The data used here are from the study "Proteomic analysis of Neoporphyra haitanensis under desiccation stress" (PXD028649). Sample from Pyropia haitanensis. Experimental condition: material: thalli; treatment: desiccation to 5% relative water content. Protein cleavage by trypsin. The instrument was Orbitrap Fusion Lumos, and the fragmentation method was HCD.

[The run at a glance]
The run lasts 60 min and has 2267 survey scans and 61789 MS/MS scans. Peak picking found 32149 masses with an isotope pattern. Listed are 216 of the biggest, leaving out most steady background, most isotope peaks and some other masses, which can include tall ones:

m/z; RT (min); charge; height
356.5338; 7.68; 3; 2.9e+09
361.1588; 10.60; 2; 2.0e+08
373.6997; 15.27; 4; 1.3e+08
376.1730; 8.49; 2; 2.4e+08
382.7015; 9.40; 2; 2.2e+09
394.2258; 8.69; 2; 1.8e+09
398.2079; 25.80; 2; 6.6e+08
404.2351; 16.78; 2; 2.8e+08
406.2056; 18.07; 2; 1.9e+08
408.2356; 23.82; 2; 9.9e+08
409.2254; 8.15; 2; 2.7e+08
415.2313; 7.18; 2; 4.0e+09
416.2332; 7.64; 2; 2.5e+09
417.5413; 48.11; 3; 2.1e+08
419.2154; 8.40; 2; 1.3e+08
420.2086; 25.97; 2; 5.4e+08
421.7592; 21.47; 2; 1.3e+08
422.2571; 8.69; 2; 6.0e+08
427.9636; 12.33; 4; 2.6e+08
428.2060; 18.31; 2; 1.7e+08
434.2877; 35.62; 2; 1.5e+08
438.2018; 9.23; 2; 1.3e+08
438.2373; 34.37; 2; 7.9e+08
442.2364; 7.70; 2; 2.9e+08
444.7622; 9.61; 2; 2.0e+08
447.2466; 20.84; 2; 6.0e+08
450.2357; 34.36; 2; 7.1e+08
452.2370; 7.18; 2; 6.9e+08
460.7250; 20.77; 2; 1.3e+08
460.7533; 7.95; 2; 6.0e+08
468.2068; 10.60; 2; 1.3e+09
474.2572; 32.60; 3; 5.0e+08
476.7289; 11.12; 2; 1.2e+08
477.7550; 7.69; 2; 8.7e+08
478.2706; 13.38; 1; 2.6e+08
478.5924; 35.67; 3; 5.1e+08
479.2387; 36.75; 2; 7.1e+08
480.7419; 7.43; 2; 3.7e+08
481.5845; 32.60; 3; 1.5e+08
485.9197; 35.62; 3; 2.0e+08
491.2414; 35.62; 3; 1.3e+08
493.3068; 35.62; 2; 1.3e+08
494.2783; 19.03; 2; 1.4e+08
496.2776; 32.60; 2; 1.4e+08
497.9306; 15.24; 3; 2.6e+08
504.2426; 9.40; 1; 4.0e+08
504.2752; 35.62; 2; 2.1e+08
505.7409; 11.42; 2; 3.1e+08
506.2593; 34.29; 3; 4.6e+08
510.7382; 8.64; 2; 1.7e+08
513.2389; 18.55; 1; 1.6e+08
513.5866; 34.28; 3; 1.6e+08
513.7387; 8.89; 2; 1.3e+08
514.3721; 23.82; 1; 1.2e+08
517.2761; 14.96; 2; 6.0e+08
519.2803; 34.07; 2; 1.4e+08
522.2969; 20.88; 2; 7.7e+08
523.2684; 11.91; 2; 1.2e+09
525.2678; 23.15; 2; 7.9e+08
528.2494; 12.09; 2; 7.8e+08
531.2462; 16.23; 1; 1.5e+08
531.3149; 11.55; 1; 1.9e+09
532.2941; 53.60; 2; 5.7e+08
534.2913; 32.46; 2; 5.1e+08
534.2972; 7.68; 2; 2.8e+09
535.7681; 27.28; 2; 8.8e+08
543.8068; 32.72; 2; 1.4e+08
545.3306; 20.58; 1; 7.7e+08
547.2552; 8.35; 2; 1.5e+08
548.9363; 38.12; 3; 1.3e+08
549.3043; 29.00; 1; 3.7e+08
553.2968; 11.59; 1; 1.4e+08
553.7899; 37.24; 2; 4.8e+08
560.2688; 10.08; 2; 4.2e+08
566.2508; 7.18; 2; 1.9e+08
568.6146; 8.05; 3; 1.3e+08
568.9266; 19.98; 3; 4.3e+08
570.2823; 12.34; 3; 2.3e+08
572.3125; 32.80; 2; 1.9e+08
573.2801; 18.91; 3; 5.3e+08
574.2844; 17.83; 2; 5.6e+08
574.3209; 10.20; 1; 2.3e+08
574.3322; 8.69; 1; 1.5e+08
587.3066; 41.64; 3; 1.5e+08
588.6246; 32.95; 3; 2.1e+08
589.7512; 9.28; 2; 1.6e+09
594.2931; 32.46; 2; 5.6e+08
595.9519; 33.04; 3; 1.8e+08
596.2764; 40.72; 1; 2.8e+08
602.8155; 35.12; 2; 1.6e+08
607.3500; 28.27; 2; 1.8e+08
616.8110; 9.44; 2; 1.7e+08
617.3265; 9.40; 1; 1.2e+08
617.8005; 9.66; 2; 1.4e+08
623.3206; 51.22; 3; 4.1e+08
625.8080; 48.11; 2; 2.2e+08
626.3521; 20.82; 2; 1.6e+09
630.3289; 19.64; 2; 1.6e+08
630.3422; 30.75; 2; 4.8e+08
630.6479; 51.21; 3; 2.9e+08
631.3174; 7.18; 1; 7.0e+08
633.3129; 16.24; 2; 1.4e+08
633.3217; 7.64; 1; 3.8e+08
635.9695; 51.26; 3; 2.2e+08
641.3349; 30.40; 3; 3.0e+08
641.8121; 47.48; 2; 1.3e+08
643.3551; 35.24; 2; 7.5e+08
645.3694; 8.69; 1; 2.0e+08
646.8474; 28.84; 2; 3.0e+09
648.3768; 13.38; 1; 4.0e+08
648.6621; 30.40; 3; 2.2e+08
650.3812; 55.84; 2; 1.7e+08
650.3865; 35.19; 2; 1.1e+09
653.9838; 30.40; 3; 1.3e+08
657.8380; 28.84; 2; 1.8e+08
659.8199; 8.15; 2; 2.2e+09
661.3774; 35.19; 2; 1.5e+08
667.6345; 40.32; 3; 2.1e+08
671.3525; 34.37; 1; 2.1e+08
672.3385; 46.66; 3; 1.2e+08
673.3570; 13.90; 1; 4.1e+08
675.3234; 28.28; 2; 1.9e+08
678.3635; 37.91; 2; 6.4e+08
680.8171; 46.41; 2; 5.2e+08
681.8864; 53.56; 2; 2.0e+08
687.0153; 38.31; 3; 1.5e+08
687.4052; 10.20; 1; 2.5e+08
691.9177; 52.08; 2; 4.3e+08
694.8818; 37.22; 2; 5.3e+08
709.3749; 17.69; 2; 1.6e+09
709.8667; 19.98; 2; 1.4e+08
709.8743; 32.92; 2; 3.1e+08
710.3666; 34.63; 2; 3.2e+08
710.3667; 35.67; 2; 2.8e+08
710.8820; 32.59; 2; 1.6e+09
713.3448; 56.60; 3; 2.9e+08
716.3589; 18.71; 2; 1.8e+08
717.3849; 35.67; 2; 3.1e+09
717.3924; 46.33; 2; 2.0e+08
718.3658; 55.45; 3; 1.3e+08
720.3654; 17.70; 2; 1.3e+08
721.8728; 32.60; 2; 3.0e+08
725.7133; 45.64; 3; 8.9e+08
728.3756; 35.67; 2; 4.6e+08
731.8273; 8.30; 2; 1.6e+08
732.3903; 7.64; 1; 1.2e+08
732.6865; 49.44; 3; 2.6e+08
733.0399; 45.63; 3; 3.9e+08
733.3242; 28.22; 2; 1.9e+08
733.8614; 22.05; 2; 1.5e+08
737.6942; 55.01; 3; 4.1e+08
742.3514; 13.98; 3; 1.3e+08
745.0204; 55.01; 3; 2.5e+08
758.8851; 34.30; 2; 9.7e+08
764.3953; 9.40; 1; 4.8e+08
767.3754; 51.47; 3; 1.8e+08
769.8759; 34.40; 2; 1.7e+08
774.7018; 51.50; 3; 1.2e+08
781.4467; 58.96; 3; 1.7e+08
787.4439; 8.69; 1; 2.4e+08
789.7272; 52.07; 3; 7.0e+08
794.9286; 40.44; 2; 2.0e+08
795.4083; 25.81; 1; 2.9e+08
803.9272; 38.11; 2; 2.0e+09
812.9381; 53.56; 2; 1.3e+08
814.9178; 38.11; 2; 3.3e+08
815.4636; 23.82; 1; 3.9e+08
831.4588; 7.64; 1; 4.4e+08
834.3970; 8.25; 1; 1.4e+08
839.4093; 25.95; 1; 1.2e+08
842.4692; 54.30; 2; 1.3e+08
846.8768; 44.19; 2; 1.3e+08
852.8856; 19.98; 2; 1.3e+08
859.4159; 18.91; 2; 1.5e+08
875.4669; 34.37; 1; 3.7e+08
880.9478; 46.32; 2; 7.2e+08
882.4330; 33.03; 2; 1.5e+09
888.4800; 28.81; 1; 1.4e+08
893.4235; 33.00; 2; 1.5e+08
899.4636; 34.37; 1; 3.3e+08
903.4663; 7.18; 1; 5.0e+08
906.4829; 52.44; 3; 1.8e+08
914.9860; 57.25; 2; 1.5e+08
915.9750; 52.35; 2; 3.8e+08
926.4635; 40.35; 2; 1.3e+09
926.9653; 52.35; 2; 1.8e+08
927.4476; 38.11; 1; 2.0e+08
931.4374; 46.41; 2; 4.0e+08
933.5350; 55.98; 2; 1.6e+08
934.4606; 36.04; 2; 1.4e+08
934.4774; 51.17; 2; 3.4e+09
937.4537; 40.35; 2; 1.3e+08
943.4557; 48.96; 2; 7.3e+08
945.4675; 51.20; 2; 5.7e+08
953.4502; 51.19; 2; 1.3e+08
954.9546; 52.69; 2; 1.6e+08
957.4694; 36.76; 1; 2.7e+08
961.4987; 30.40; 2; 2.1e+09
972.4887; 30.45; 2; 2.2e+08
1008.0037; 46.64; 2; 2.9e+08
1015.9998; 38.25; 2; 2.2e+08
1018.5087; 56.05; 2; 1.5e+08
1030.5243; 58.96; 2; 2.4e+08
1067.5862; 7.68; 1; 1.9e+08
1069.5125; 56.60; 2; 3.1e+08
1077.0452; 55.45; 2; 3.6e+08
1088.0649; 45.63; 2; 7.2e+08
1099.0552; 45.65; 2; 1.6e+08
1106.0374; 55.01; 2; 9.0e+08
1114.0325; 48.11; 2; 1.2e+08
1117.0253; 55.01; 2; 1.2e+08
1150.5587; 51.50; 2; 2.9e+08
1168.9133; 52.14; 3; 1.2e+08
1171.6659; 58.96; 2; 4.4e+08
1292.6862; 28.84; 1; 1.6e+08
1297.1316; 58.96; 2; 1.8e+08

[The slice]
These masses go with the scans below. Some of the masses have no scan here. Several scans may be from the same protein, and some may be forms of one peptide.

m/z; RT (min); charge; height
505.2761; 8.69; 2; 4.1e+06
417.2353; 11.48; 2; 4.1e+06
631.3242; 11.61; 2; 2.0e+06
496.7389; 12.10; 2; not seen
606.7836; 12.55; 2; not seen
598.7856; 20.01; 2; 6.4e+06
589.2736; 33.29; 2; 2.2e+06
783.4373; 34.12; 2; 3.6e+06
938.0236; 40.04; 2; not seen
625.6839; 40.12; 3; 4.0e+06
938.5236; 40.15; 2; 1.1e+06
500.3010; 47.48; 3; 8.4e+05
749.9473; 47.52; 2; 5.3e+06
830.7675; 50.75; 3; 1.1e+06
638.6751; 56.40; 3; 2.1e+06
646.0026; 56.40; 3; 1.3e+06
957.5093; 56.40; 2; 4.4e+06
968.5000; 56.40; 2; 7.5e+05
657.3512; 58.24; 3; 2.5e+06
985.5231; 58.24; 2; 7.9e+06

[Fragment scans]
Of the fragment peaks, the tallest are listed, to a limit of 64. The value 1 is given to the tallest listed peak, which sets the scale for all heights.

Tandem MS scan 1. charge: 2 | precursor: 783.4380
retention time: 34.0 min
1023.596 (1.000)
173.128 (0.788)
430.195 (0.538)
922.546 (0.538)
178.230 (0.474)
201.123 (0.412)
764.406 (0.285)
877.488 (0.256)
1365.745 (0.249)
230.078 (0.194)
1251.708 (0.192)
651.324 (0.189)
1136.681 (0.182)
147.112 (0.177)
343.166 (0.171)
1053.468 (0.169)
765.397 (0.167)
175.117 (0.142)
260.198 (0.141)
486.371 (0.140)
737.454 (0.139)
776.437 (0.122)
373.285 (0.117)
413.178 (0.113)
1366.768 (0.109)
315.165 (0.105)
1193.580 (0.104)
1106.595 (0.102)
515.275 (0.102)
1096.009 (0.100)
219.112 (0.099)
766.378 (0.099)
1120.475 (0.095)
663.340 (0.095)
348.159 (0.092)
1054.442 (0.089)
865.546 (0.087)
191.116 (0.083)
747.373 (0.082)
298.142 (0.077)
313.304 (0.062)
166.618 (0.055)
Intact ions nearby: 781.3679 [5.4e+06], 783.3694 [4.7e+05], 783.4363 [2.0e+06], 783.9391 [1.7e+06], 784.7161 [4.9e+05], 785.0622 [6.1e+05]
Candidate: SLNDITGQNHLLIK, 0.99
Source protein: Ferredoxin-dependent glutamate synthase (gltB, M9PRB3, Pyropia haitanensis)
Fragment matches: 147.112 = y1, 260.198 = y2, 373.285 = y3, 486.371 = y4, 737.454 = y6, 922.546 = y8, 1023.596 = y9, 1136.681 = y10, 1251.708 = y11, 1365.745 = y12, 201.123 = b2, 315.165 = b3, 430.195 = b4, 1193.580 = b11, 298.142 = b3-17, 173.128 = a2, 230.078 = ND internal

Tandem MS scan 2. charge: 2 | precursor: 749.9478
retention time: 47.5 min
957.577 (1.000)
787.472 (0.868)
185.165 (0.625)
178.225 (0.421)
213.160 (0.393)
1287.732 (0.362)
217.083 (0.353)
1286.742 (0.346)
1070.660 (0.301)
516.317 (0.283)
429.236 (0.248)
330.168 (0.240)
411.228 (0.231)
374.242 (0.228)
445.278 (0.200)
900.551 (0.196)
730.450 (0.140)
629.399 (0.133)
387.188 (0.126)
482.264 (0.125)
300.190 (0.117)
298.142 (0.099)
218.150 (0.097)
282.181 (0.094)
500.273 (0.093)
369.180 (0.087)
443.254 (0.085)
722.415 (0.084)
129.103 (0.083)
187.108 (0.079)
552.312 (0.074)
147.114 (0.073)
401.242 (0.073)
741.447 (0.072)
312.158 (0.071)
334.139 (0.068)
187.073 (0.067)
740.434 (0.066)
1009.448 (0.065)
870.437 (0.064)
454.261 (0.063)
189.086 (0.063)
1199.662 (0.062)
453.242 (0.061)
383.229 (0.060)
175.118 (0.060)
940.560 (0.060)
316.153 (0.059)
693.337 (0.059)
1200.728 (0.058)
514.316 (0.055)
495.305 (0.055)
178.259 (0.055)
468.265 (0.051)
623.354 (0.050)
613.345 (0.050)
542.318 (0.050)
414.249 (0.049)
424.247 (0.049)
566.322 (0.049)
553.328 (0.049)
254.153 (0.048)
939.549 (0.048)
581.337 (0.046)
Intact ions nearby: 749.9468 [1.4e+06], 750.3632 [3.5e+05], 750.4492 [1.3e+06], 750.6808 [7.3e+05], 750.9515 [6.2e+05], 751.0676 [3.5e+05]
Candidate: LVSEIGIGTIAAGVAK, 0.99
Source protein: Ferredoxin-dependent glutamate synthase (gltB, M9PRB3, Pyropia haitanensis)
Fragment matches: 147.114 = y1, 218.150 = y2, 374.242 = y4, 445.278 = y5, 516.317 = y6, 629.399 = y7, 730.450 = y8, 787.472 = y9, 900.551 = y10, 957.577 = y11, 1070.660 = y12, 1286.742 = y14, 213.160 = b2, 300.190 = b3, 429.236 = b4, 542.318 = b5, 129.103 = y1-18, 940.560 = y11-17, 282.181 = b3-18, 411.228 = b4-18, 581.337 = b6-18, 185.165 = a2, 401.242 = a4, 187.108 = VS internal, 189.086 = SE-28 internal, 217.083 = SE internal, 298.142 = VSE-18 internal, 312.158 = SEI-18 internal, 316.153 = VSE internal, 330.168 = SEI internal, 387.188 = SEIG internal

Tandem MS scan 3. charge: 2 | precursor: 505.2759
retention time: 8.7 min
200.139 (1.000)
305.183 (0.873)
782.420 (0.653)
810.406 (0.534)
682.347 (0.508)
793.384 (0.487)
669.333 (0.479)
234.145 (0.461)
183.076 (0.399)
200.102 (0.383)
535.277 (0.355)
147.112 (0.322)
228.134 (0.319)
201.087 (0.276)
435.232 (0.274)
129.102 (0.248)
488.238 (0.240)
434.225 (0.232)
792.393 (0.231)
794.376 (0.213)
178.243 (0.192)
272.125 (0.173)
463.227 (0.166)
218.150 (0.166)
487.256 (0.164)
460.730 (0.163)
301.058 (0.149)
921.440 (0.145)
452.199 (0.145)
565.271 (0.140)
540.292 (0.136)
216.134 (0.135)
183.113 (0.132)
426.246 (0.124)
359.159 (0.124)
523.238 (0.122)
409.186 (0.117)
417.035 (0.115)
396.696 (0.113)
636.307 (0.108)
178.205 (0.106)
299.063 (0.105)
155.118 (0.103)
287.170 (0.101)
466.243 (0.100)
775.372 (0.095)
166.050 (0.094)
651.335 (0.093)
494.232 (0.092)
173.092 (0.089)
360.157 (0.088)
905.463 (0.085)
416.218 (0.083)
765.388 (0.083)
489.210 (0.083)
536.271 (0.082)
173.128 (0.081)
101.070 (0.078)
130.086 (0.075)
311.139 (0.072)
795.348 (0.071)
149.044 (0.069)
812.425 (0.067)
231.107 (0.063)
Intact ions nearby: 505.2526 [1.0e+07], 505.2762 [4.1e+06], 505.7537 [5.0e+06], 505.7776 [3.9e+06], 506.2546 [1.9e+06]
Candidate: NLIENHAAK, 0.99
Source protein: Ferredoxin-dependent glutamate synthase (gltB, M9PRB3, Pyropia haitanensis)
Fragment matches: 147.112 = y1, 218.150 = y2, 426.246 = y4, 540.292 = y5, 669.333 = y6, 782.420 = y7, 228.134 = b2, 792.393 = b7, 396.696 = b7^2+, 129.102 = y1-18, 130.086 = y1-17, 765.388 = y7-17, 775.372 = b7-17, 200.139 = a2

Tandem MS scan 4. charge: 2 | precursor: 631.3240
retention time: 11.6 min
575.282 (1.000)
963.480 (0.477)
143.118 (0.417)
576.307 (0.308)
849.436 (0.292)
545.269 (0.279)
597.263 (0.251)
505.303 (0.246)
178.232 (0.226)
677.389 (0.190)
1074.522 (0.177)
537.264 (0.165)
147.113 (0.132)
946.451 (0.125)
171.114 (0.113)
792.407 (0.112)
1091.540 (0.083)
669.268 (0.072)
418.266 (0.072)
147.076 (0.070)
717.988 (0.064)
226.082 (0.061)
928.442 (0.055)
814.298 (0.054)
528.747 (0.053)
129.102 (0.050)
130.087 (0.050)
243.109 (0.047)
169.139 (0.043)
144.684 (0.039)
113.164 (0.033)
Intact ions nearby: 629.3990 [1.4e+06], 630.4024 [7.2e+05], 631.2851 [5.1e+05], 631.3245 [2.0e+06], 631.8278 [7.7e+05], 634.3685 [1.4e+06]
Candidate: GLQNGDTASSAIK, 0.99
Source protein: Ferredoxin-dependent glutamate synthase (gltB, M9PRB3, Pyropia haitanensis)
Fragment matches: 147.113 = y1, 418.266 = y4, 505.303 = y5, 677.389 = y7, 792.407 = y8, 849.436 = y9, 963.480 = y10, 1091.540 = y11, 171.114 = b2, 129.102 = y1-18, 130.087 = y1-17, 946.451 = y10-17, 1074.522 = y11-17, 537.264 = y11-18^2+, 143.118 = a2, 243.109 = QN internal

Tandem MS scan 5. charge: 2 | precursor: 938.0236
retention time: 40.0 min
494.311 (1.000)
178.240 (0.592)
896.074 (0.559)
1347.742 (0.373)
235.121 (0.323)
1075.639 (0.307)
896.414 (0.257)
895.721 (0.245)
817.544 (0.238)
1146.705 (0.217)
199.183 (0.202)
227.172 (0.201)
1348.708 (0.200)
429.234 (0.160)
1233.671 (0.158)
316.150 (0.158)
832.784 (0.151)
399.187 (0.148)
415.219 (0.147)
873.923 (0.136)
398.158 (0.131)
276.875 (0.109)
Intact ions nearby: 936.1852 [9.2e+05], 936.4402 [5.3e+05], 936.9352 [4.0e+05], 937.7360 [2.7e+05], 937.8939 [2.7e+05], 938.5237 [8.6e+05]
Candidate: ILSDVNSAGNSPLLPHLK, 0.90
Source protein: Ferredoxin-dependent glutamate synthase (gltB, M9PRB3, Pyropia haitanensis)
Fragment matches: 494.311 = y4, 817.544 = y7, 1075.639 = y10, 1233.671 = y12, 1347.742 = y13, 227.172 = b2, 429.234 = b4, 199.183 = a2, 235.121 = PH internal, 316.150 = LSD internal, 415.219 = LSDV internal

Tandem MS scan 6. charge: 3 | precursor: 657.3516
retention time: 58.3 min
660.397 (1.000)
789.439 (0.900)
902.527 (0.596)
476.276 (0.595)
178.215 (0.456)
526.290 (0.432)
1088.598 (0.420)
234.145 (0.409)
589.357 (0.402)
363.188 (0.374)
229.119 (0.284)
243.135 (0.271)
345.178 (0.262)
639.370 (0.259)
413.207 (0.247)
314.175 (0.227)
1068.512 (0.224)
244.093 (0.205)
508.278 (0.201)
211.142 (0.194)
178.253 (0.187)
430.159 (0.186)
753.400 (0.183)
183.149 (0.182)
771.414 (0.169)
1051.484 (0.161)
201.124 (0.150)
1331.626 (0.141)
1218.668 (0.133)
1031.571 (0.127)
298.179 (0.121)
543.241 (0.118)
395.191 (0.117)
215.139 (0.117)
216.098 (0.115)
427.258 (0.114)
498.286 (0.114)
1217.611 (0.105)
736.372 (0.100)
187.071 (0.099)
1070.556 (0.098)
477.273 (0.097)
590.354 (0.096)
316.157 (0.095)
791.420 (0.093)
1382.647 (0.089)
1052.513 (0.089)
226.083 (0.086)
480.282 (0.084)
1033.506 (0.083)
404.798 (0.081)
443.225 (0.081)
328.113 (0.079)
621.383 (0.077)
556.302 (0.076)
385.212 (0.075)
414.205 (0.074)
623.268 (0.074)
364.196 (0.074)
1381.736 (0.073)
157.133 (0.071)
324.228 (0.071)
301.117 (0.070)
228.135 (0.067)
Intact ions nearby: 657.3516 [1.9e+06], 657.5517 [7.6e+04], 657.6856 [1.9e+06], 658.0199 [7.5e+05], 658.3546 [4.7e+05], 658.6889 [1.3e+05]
Candidate: LDSPIINEGELEAIIESK, 0.99
Source protein: Ferredoxin-dependent glutamate synthase (gltB, M9PRB3, Pyropia haitanensis)
Fragment matches: 234.145 = y2, 363.188 = y3, 476.276 = y4, 589.357 = y5, 660.397 = y6, 789.439 = y7, 902.527 = y8, 1031.571 = y9, 1088.598 = y10, 1217.611 = y11, 229.119 = b2, 413.207 = b4, 526.290 = b5, 639.370 = b6, 753.400 = b7, 1068.512 = b10, 345.178 = y3-18, 771.414 = y7-18, 1070.556 = y10-18, 395.191 = b4-18, 508.278 = b5-18, 1051.484 = b10-17, 201.124 = a2, 385.212 = a4, 187.071 = EG internal, 215.139 = EL-28 internal, 216.098 = NE-28 internal, 226.083 = NE-18 internal, 228.135 = IN internal, 243.135 = EL internal, 244.093 = NE internal, 298.179 = SPI internal, 301.117 = NEG internal, 324.228 = PII internal, 427.258 = LEAI internal, 430.159 = NEGE internal

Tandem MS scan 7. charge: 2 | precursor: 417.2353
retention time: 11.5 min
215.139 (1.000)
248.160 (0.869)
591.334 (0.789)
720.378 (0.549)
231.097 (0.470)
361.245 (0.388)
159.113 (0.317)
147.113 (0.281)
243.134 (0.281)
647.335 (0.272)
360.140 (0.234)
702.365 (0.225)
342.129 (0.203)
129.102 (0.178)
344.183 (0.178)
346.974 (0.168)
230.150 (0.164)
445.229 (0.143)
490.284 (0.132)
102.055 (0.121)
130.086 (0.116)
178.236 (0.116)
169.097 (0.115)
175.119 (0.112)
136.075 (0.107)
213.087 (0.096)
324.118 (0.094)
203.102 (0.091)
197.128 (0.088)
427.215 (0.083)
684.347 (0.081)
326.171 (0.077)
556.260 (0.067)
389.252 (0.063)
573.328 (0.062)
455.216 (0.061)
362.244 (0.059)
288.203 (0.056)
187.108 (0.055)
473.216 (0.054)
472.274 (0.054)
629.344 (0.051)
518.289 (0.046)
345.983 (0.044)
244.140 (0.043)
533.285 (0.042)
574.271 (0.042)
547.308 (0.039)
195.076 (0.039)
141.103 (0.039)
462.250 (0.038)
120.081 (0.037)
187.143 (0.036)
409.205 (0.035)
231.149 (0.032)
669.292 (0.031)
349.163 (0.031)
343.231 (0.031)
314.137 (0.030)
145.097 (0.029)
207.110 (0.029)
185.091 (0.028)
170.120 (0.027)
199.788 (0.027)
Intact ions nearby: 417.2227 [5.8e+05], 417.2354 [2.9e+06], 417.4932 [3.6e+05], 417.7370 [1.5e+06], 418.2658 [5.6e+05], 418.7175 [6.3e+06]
Candidate: LETEITK, 0.99
Source protein: Ferredoxin-dependent glutamate synthase (gltB, M9PRB3, Pyropia haitanensis)
Fragment matches: 147.113 = y1, 248.160 = y2, 361.245 = y3, 490.284 = y4, 591.334 = y5, 720.378 = y6, 243.134 = b2, 344.183 = b3, 129.102 = y1-18, 130.086 = y1-17, 230.150 = y2-18, 343.231 = y3-18, 472.274 = y4-18, 573.328 = y5-18, 702.365 = y6-18, 326.171 = b3-18, 455.216 = b4-18, 215.139 = a2, 203.102 = ET-28 internal, 213.087 = ET-18 internal, 231.097 = ET internal, 342.129 = ETE-18 internal, 360.140 = ETE internal, 445.229 = TEIT internal, 102.055 = imm. E

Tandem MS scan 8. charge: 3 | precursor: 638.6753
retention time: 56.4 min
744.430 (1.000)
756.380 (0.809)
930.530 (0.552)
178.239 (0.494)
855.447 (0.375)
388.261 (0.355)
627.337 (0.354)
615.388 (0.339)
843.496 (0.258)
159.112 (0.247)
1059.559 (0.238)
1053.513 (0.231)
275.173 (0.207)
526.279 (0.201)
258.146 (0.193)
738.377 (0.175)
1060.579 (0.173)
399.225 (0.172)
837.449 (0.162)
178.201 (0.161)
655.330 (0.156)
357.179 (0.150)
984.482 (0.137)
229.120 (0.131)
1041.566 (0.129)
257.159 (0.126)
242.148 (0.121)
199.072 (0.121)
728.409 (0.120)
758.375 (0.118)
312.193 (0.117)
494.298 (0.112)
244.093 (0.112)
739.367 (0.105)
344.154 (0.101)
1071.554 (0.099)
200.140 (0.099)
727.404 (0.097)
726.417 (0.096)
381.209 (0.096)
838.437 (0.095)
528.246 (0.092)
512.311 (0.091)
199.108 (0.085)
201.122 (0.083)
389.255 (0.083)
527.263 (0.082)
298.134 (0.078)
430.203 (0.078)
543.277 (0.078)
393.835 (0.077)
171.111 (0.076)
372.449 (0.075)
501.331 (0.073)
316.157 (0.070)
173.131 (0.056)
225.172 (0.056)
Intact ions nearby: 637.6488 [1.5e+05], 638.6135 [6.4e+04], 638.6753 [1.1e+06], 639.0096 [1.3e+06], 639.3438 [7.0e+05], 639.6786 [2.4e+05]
Candidate: TPISIDEVESVENILQK, 0.98
Source protein: Ferredoxin-dependent glutamate synthase (gltB, M9PRB3, Pyropia haitanensis)
Fragment matches: 275.173 = y2, 388.261 = y3, 501.331 = y4, 615.388 = y5, 744.430 = y6, 843.496 = y7, 930.530 = y8, 1059.559 = y9, 199.108 = b2, 312.193 = b3, 399.225 = b4, 512.311 = b5, 627.337 = b6, 756.380 = b7, 855.447 = b8, 984.482 = b9, 258.146 = y2-17, 726.417 = y6-18, 727.404 = y6-17, 1041.566 = y9-18, 381.209 = b4-18, 494.298 = b5-18, 738.377 = b7-18, 837.449 = b8-18, 1053.513 = b10-18, 171.111 = a2, 173.131 = IS-28 internal, 201.122 = IS internal, 229.120 = ID internal, 244.093 = EN internal, 357.179 = ENI internal, 655.330 = PISIDE internal

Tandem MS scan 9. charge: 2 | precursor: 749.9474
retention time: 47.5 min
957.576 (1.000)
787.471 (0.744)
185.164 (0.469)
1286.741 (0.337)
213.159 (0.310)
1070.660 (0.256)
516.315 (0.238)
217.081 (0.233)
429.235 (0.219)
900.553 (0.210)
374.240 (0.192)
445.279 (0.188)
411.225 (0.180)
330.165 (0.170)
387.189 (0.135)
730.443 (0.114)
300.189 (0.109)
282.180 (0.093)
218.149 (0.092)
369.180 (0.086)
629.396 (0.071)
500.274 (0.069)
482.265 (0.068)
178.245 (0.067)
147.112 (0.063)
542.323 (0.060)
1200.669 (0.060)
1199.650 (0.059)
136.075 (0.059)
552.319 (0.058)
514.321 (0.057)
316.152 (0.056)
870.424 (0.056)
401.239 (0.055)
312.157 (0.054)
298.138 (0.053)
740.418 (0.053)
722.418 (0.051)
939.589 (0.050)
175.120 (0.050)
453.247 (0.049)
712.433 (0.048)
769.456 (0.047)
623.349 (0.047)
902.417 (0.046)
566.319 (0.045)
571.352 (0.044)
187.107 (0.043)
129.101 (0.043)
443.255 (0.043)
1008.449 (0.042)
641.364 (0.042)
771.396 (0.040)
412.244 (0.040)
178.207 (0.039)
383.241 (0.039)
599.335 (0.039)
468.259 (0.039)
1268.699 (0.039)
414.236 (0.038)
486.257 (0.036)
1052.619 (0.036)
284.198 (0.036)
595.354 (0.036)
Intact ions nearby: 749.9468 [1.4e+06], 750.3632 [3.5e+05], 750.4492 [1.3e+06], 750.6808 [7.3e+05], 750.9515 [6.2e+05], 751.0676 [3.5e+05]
The same precursor as scan 2 and at about the same time. Shared peaks include that scan's y6, y7, y8, y9, y10, y11, y12 and y14.
Candidate: LVSEIGIGTIAAGVAK, 0.99
Source protein: Ferredoxin-dependent glutamate synthase (gltB, M9PRB3, Pyropia haitanensis)
Fragment matches: 147.112 = y1, 218.149 = y2, 374.240 = y4, 445.279 = y5, 516.315 = y6, 629.396 = y7, 730.443 = y8, 787.471 = y9, 900.553 = y10, 957.576 = y11, 1070.660 = y12, 1286.741 = y14, 213.159 = b2, 300.189 = b3, 429.235 = b4, 542.323 = b5, 599.335 = b6, 712.433 = b7, 769.456 = b8, 129.101 = y1-18, 1268.699 = y14-18, 282.180 = b3-18, 411.225 = b4-18, 185.164 = a2, 401.239 = a4, 514.321 = a5, 187.107 = VS internal, 217.081 = SE internal, 284.198 = IGI internal, 298.138 = VSE-18 internal, 312.157 = SEI-18 internal, 316.152 = VSE internal, 330.165 = SEI internal, 387.189 = SEIG internal

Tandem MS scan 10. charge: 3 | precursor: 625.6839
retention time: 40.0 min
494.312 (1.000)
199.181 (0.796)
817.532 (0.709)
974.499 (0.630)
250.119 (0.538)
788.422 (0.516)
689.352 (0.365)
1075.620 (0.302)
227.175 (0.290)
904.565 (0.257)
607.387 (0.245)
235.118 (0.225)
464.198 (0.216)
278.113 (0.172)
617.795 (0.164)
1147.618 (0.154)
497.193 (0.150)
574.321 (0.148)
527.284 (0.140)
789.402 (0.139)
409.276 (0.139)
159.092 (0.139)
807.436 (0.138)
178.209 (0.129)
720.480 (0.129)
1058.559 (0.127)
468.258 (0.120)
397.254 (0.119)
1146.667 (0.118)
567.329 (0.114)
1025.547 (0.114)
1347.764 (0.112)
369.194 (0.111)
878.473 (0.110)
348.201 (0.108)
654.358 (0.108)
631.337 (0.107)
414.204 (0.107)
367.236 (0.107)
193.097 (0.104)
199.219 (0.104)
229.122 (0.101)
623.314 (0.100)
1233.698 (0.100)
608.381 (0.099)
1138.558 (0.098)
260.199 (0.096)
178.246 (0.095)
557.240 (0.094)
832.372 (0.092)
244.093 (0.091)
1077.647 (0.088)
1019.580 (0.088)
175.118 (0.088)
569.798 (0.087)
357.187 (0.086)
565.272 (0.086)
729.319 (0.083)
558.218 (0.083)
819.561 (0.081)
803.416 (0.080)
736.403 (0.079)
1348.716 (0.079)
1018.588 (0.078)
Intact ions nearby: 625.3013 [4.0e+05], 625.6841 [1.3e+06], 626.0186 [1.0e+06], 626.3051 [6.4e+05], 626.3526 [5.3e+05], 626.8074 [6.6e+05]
The same neutral mass as scan 5, at another charge and at about the same time. The peaks in common include that scan's b2, y4, y7, y10, y12 and y13.
Candidate: ILSDVNSAGNSPLLPHLK, 0.99
Source protein: Ferredoxin-dependent glutamate synthase (gltB, M9PRB3, Pyropia haitanensis)
Fragment matches: 260.199 = y2, 397.254 = y3, 494.312 = y4, 607.387 = y5, 720.480 = y6, 817.532 = y7, 409.276 = y7^2+, 904.565 = y8, 1018.588 = y9, 1075.620 = y10, 1146.667 = y11, 1233.698 = y12, 1347.764 = y13, 227.175 = b2, 1138.558 = b12-17, 199.181 = a2

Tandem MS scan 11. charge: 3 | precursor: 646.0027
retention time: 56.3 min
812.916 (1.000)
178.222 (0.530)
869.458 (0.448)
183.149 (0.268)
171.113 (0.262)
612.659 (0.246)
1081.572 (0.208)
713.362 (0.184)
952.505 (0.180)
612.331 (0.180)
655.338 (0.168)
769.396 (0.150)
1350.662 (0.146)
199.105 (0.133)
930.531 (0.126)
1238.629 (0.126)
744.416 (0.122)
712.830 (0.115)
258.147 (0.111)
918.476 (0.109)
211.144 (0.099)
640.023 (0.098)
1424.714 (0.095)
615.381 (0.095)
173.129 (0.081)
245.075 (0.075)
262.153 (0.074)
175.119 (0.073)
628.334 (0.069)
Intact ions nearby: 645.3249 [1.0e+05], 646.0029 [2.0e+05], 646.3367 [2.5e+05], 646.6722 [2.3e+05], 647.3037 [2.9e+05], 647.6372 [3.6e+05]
Against scan 8, this peptide measures about 21.98 Da heavier. The peaks in common include scan 8's b2, y5, y6 and y8.
Candidate: TPISIDEVESVENILQK with a sodium ion in place of a proton (+21.982 Da); the site is not settled, 0.90
Source protein: Ferredoxin-dependent glutamate synthase (gltB, M9PRB3, Pyropia haitanensis)
Fragment matches: 615.381 = y5, 744.416 = y6, 930.531 = y8, 1081.572 = y9, 655.338 = y11^2+, 1424.714 = y12, 769.396 = y13^2+, 812.916 = y14^2+, 869.458 = y15^2+, 199.105 = b2, 258.147 = y2-17, 171.113 = a2, 183.149 = PI-28 internal, 211.144 = PI internal

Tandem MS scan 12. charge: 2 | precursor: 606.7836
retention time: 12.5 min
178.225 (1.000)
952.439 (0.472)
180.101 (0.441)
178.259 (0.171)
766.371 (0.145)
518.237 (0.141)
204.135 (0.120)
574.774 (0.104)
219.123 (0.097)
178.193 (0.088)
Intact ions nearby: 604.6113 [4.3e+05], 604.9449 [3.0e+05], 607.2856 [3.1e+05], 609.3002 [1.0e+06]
Candidate: LM[+15.9949]GEANDYVGK, 0.90
Source protein: Ferredoxin-dependent glutamate synthase (gltB, M9PRB3, Pyropia haitanensis)
Fragment matches: 204.135 = y2, 766.371 = y7, 952.439 = y9, 518.237 = b5

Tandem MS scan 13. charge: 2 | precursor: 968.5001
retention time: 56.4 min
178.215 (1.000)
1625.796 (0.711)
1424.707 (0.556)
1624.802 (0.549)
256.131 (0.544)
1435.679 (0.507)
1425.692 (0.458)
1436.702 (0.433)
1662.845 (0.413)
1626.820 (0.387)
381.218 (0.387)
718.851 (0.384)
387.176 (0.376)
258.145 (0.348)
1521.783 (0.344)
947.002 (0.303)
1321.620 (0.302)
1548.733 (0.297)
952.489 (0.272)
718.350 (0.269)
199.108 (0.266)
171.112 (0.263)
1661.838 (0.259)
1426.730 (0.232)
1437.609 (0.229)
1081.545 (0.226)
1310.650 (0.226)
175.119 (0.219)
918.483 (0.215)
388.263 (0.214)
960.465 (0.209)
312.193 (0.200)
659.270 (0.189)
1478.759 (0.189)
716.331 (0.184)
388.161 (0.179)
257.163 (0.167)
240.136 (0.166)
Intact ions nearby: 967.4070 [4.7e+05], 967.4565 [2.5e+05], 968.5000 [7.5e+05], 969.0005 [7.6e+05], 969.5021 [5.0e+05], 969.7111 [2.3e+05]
Against scan 8, the neutral mass is about 21.98 Da heavier. The peaks in common include that scan's b2, b3 and y3. Shifted by that mass: scan 8's y9 to 1081.545.
Candidate: TPISIDEVESVENILQK with a sodium ion in place of a proton (+21.982 Da); the site is not settled, 0.90
Source protein: Ferredoxin-dependent glutamate synthase (gltB, M9PRB3, Pyropia haitanensis)
Fragment matches: 388.263 = y3, 952.489 = y8, 1081.545 = y9, 1424.707 = y12, 1624.802 = y14, 199.108 = b2, 312.193 = b3, 1321.620 = b12, 1435.679 = b13, 1548.733 = b14, 1661.838 = b15, 257.163 = y2-18, 258.145 = y2-17, 381.218 = b4-18, 171.112 = a2, 1625.796 = y14 13C, 1662.845 = b15 13C

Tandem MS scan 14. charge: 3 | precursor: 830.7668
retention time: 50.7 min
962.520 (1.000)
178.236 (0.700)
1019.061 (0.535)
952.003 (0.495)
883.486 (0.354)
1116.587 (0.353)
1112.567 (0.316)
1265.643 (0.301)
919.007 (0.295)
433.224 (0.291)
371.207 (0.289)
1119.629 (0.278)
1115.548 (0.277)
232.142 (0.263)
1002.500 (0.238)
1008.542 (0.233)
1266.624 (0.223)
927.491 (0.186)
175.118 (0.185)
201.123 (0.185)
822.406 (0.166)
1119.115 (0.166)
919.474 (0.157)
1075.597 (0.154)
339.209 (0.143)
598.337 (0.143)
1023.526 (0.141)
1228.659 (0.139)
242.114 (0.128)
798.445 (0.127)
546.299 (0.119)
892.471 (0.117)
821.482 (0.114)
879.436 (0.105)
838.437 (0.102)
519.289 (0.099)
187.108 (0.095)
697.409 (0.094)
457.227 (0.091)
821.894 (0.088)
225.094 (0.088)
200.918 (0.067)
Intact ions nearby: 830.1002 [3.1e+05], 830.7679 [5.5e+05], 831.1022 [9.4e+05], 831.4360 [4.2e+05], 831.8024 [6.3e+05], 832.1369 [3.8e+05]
Candidate: GTTSQIGGLSVLELGQETVNIHSK + a sodium ion in place of a proton (+21.982 Da) (site open), 0.40
Source protein: Ferredoxin-dependent glutamate synthase (gltB, M9PRB3, Pyropia haitanensis), if the peptide is right
Fragment matches: 371.207 = y3, 598.337 = y5, 697.409 = y6, 798.445 = y7, 927.491 = y8, 1112.567 = y10, 838.437 = y15^2+, 952.003 = y18^2+, 1008.542 = y19^2+, 1265.643 = b13, 242.114 = b3-18

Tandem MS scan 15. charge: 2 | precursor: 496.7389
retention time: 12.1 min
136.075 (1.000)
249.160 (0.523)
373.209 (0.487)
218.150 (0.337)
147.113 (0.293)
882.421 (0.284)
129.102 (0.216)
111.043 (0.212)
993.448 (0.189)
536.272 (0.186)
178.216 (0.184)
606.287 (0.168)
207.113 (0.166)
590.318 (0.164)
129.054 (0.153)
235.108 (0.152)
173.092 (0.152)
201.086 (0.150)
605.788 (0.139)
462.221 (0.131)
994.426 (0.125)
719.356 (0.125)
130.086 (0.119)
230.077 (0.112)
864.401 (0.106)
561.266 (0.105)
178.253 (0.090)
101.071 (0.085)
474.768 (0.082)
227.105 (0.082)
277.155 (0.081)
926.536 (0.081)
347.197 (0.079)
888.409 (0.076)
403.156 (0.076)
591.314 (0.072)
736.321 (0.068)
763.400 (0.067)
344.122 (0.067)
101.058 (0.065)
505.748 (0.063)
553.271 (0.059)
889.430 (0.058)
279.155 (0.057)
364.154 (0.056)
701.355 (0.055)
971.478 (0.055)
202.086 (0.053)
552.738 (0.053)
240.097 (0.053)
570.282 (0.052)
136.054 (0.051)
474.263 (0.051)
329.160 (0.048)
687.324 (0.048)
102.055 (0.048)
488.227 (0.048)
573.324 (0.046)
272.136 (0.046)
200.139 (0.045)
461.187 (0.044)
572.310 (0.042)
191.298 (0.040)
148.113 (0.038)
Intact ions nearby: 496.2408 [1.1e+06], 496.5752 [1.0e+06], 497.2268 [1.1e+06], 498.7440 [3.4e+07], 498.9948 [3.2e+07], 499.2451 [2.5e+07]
Candidate: NDNLYPEK, 0.90
Source protein: Ferredoxin-dependent glutamate synthase (gltB, M9PRB3, Pyropia haitanensis)
Fragment matches: 147.113 = y1, 373.209 = y3, 536.272 = y4, 763.400 = y6, 230.077 = b2, 344.122 = b3, 129.102 = y1-18, 130.086 = y1-17, 202.086 = a2, 488.227 = prec-17^2+, 102.055 = imm. E, 136.075 = imm. Y

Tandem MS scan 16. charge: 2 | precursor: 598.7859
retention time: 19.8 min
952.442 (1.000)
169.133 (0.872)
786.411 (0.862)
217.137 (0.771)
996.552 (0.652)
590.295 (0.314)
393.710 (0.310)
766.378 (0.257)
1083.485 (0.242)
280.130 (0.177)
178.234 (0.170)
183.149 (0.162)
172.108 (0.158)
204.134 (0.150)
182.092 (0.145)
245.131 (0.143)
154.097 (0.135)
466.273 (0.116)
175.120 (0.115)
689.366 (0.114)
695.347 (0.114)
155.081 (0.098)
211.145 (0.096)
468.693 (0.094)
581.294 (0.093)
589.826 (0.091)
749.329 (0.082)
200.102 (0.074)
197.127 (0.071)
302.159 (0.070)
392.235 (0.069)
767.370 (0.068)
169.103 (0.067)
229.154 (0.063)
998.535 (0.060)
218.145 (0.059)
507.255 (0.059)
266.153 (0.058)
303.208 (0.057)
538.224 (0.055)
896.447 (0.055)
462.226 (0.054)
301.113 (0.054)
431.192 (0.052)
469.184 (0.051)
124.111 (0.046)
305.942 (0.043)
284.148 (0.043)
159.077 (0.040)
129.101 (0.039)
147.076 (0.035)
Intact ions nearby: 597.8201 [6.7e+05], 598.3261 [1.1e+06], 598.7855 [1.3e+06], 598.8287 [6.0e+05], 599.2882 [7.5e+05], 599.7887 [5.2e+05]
Compared with scan 12, this peptide measures about 16.00 Da lighter. Shared peaks include scan 12's y2, y7 and y9.
Candidate: LMGEANDYVGK, 0.99
Source protein: Ferredoxin-dependent glutamate synthase (gltB, M9PRB3, Pyropia haitanensis)
Fragment matches: 204.134 = y2, 303.208 = y3, 466.273 = y4, 581.294 = y5, 695.347 = y6, 766.378 = y7, 952.442 = y9, 1083.485 = y10, 245.131 = b2, 302.159 = b3, 431.192 = b4, 129.101 = y1-18, 284.148 = b3-18, 217.137 = a2

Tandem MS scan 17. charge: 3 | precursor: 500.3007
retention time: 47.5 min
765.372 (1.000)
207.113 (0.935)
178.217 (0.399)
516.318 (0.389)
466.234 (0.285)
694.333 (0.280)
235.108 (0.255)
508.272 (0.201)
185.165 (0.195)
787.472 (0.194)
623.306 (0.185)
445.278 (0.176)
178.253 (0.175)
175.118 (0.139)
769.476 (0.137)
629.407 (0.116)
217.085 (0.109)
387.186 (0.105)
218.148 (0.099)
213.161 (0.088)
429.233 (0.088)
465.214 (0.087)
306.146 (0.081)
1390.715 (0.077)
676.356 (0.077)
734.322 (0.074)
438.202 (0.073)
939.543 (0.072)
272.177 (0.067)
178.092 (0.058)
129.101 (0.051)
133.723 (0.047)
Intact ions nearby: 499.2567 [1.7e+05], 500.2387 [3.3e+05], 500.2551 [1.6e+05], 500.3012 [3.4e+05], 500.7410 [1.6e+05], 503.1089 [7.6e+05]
Same neutral mass as scan 9, at another charge and at about the same time. The peaks in common include scan 9's b2, b4, y2, y5, y6, y7 and y9.
Candidate: LVSEIGIGTIAAGVAK, 0.90
Source protein: Ferredoxin-dependent glutamate synthase (gltB, M9PRB3, Pyropia haitanensis)
Fragment matches: 218.148 = y2, 445.278 = y5, 516.318 = y6, 629.407 = y7, 787.472 = y9, 213.161 = b2, 429.233 = b4, 129.101 = y1-18, 769.476 = y9-18, 185.165 = a2

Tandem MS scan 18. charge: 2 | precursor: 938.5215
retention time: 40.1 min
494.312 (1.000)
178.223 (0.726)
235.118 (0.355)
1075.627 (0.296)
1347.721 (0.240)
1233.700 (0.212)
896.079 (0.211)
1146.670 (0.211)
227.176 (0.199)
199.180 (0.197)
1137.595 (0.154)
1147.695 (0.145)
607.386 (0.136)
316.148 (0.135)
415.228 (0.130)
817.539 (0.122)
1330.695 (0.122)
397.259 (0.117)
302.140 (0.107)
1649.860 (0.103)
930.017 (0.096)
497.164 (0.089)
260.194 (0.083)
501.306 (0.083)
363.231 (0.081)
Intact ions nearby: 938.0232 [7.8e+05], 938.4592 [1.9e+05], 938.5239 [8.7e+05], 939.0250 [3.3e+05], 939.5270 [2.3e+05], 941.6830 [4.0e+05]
Candidate: ILSDVNSAGNSPLLPHLK isolated at M+1, 0.98
Source protein: Ferredoxin-dependent glutamate synthase (gltB, M9PRB3, Pyropia haitanensis)
Fragment matches: 260.194 = y2, 397.259 = y3, 494.312 = y4, 607.386 = y5, 817.539 = y7, 1075.627 = y10, 1146.670 = y11, 1233.700 = y12, 1347.721 = y13, 227.176 = b2, 1330.695 = y13-17, 199.180 = a2, 235.118 = PH internal

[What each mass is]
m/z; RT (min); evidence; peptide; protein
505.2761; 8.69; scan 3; NLIENHAAK; gltB
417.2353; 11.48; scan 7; LETEITK; gltB
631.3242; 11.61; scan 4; GLQNGDTASSAIK; gltB
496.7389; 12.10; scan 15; NDNLYPEK; gltB
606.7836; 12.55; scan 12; LM[+15.9949]GEANDYVGK; gltB
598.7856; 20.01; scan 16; LMGEANDYVGK; gltB
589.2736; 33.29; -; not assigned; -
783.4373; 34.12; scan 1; SLNDITGQNHLLIK; gltB
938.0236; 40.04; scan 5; ILSDVNSAGNSPLLPHLK; gltB
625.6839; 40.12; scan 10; ILSDVNSAGNSPLLPHLK; gltB
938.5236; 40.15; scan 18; ILSDVNSAGNSPLLPHLK isolated at M+1; gltB
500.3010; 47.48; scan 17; LVSEIGIGTIAAGVAK; gltB
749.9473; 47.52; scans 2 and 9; LVSEIGIGTIAAGVAK; gltB
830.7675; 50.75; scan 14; GTTSQIGGLSVLELGQETVNIHSK with a sodium ion in place of a proton (+21.982 Da); the site is not settled (only a guess); gltB, if the peptide is right
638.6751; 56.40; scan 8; TPISIDEVESVENILQK; gltB
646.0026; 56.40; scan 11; TPISIDEVESVENILQK + a sodium ion in place of a proton (+21.982 Da) (site open); gltB
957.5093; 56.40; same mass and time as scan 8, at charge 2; TPISIDEVESVENILQK; gltB
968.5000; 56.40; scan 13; TPISIDEVESVENILQK + a sodium ion in place of a proton (+21.982 Da) (site open); gltB
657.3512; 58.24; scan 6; LDSPIINEGELEAIIESK; gltB
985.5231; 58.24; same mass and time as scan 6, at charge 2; LDSPIINEGELEAIIESK; gltB

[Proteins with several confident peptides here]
- Scans 1, 2, 3, 4, 5, 6, 7, 8, 9, 10, 11, 12, 13, 15, 16, 17 and 18: 10 peptides of Ferredoxin-dependent glutamate synthase (gltB, M9PRB3, Pyropia haitanensis). These scans cover residues 574-591, 638-645, 876-892, 936-966, 1058-1073, 1215-1228, 1282-1288, 1344-1354 and 1482-1490 of its 1536 residues. Scan 14 may belong here too.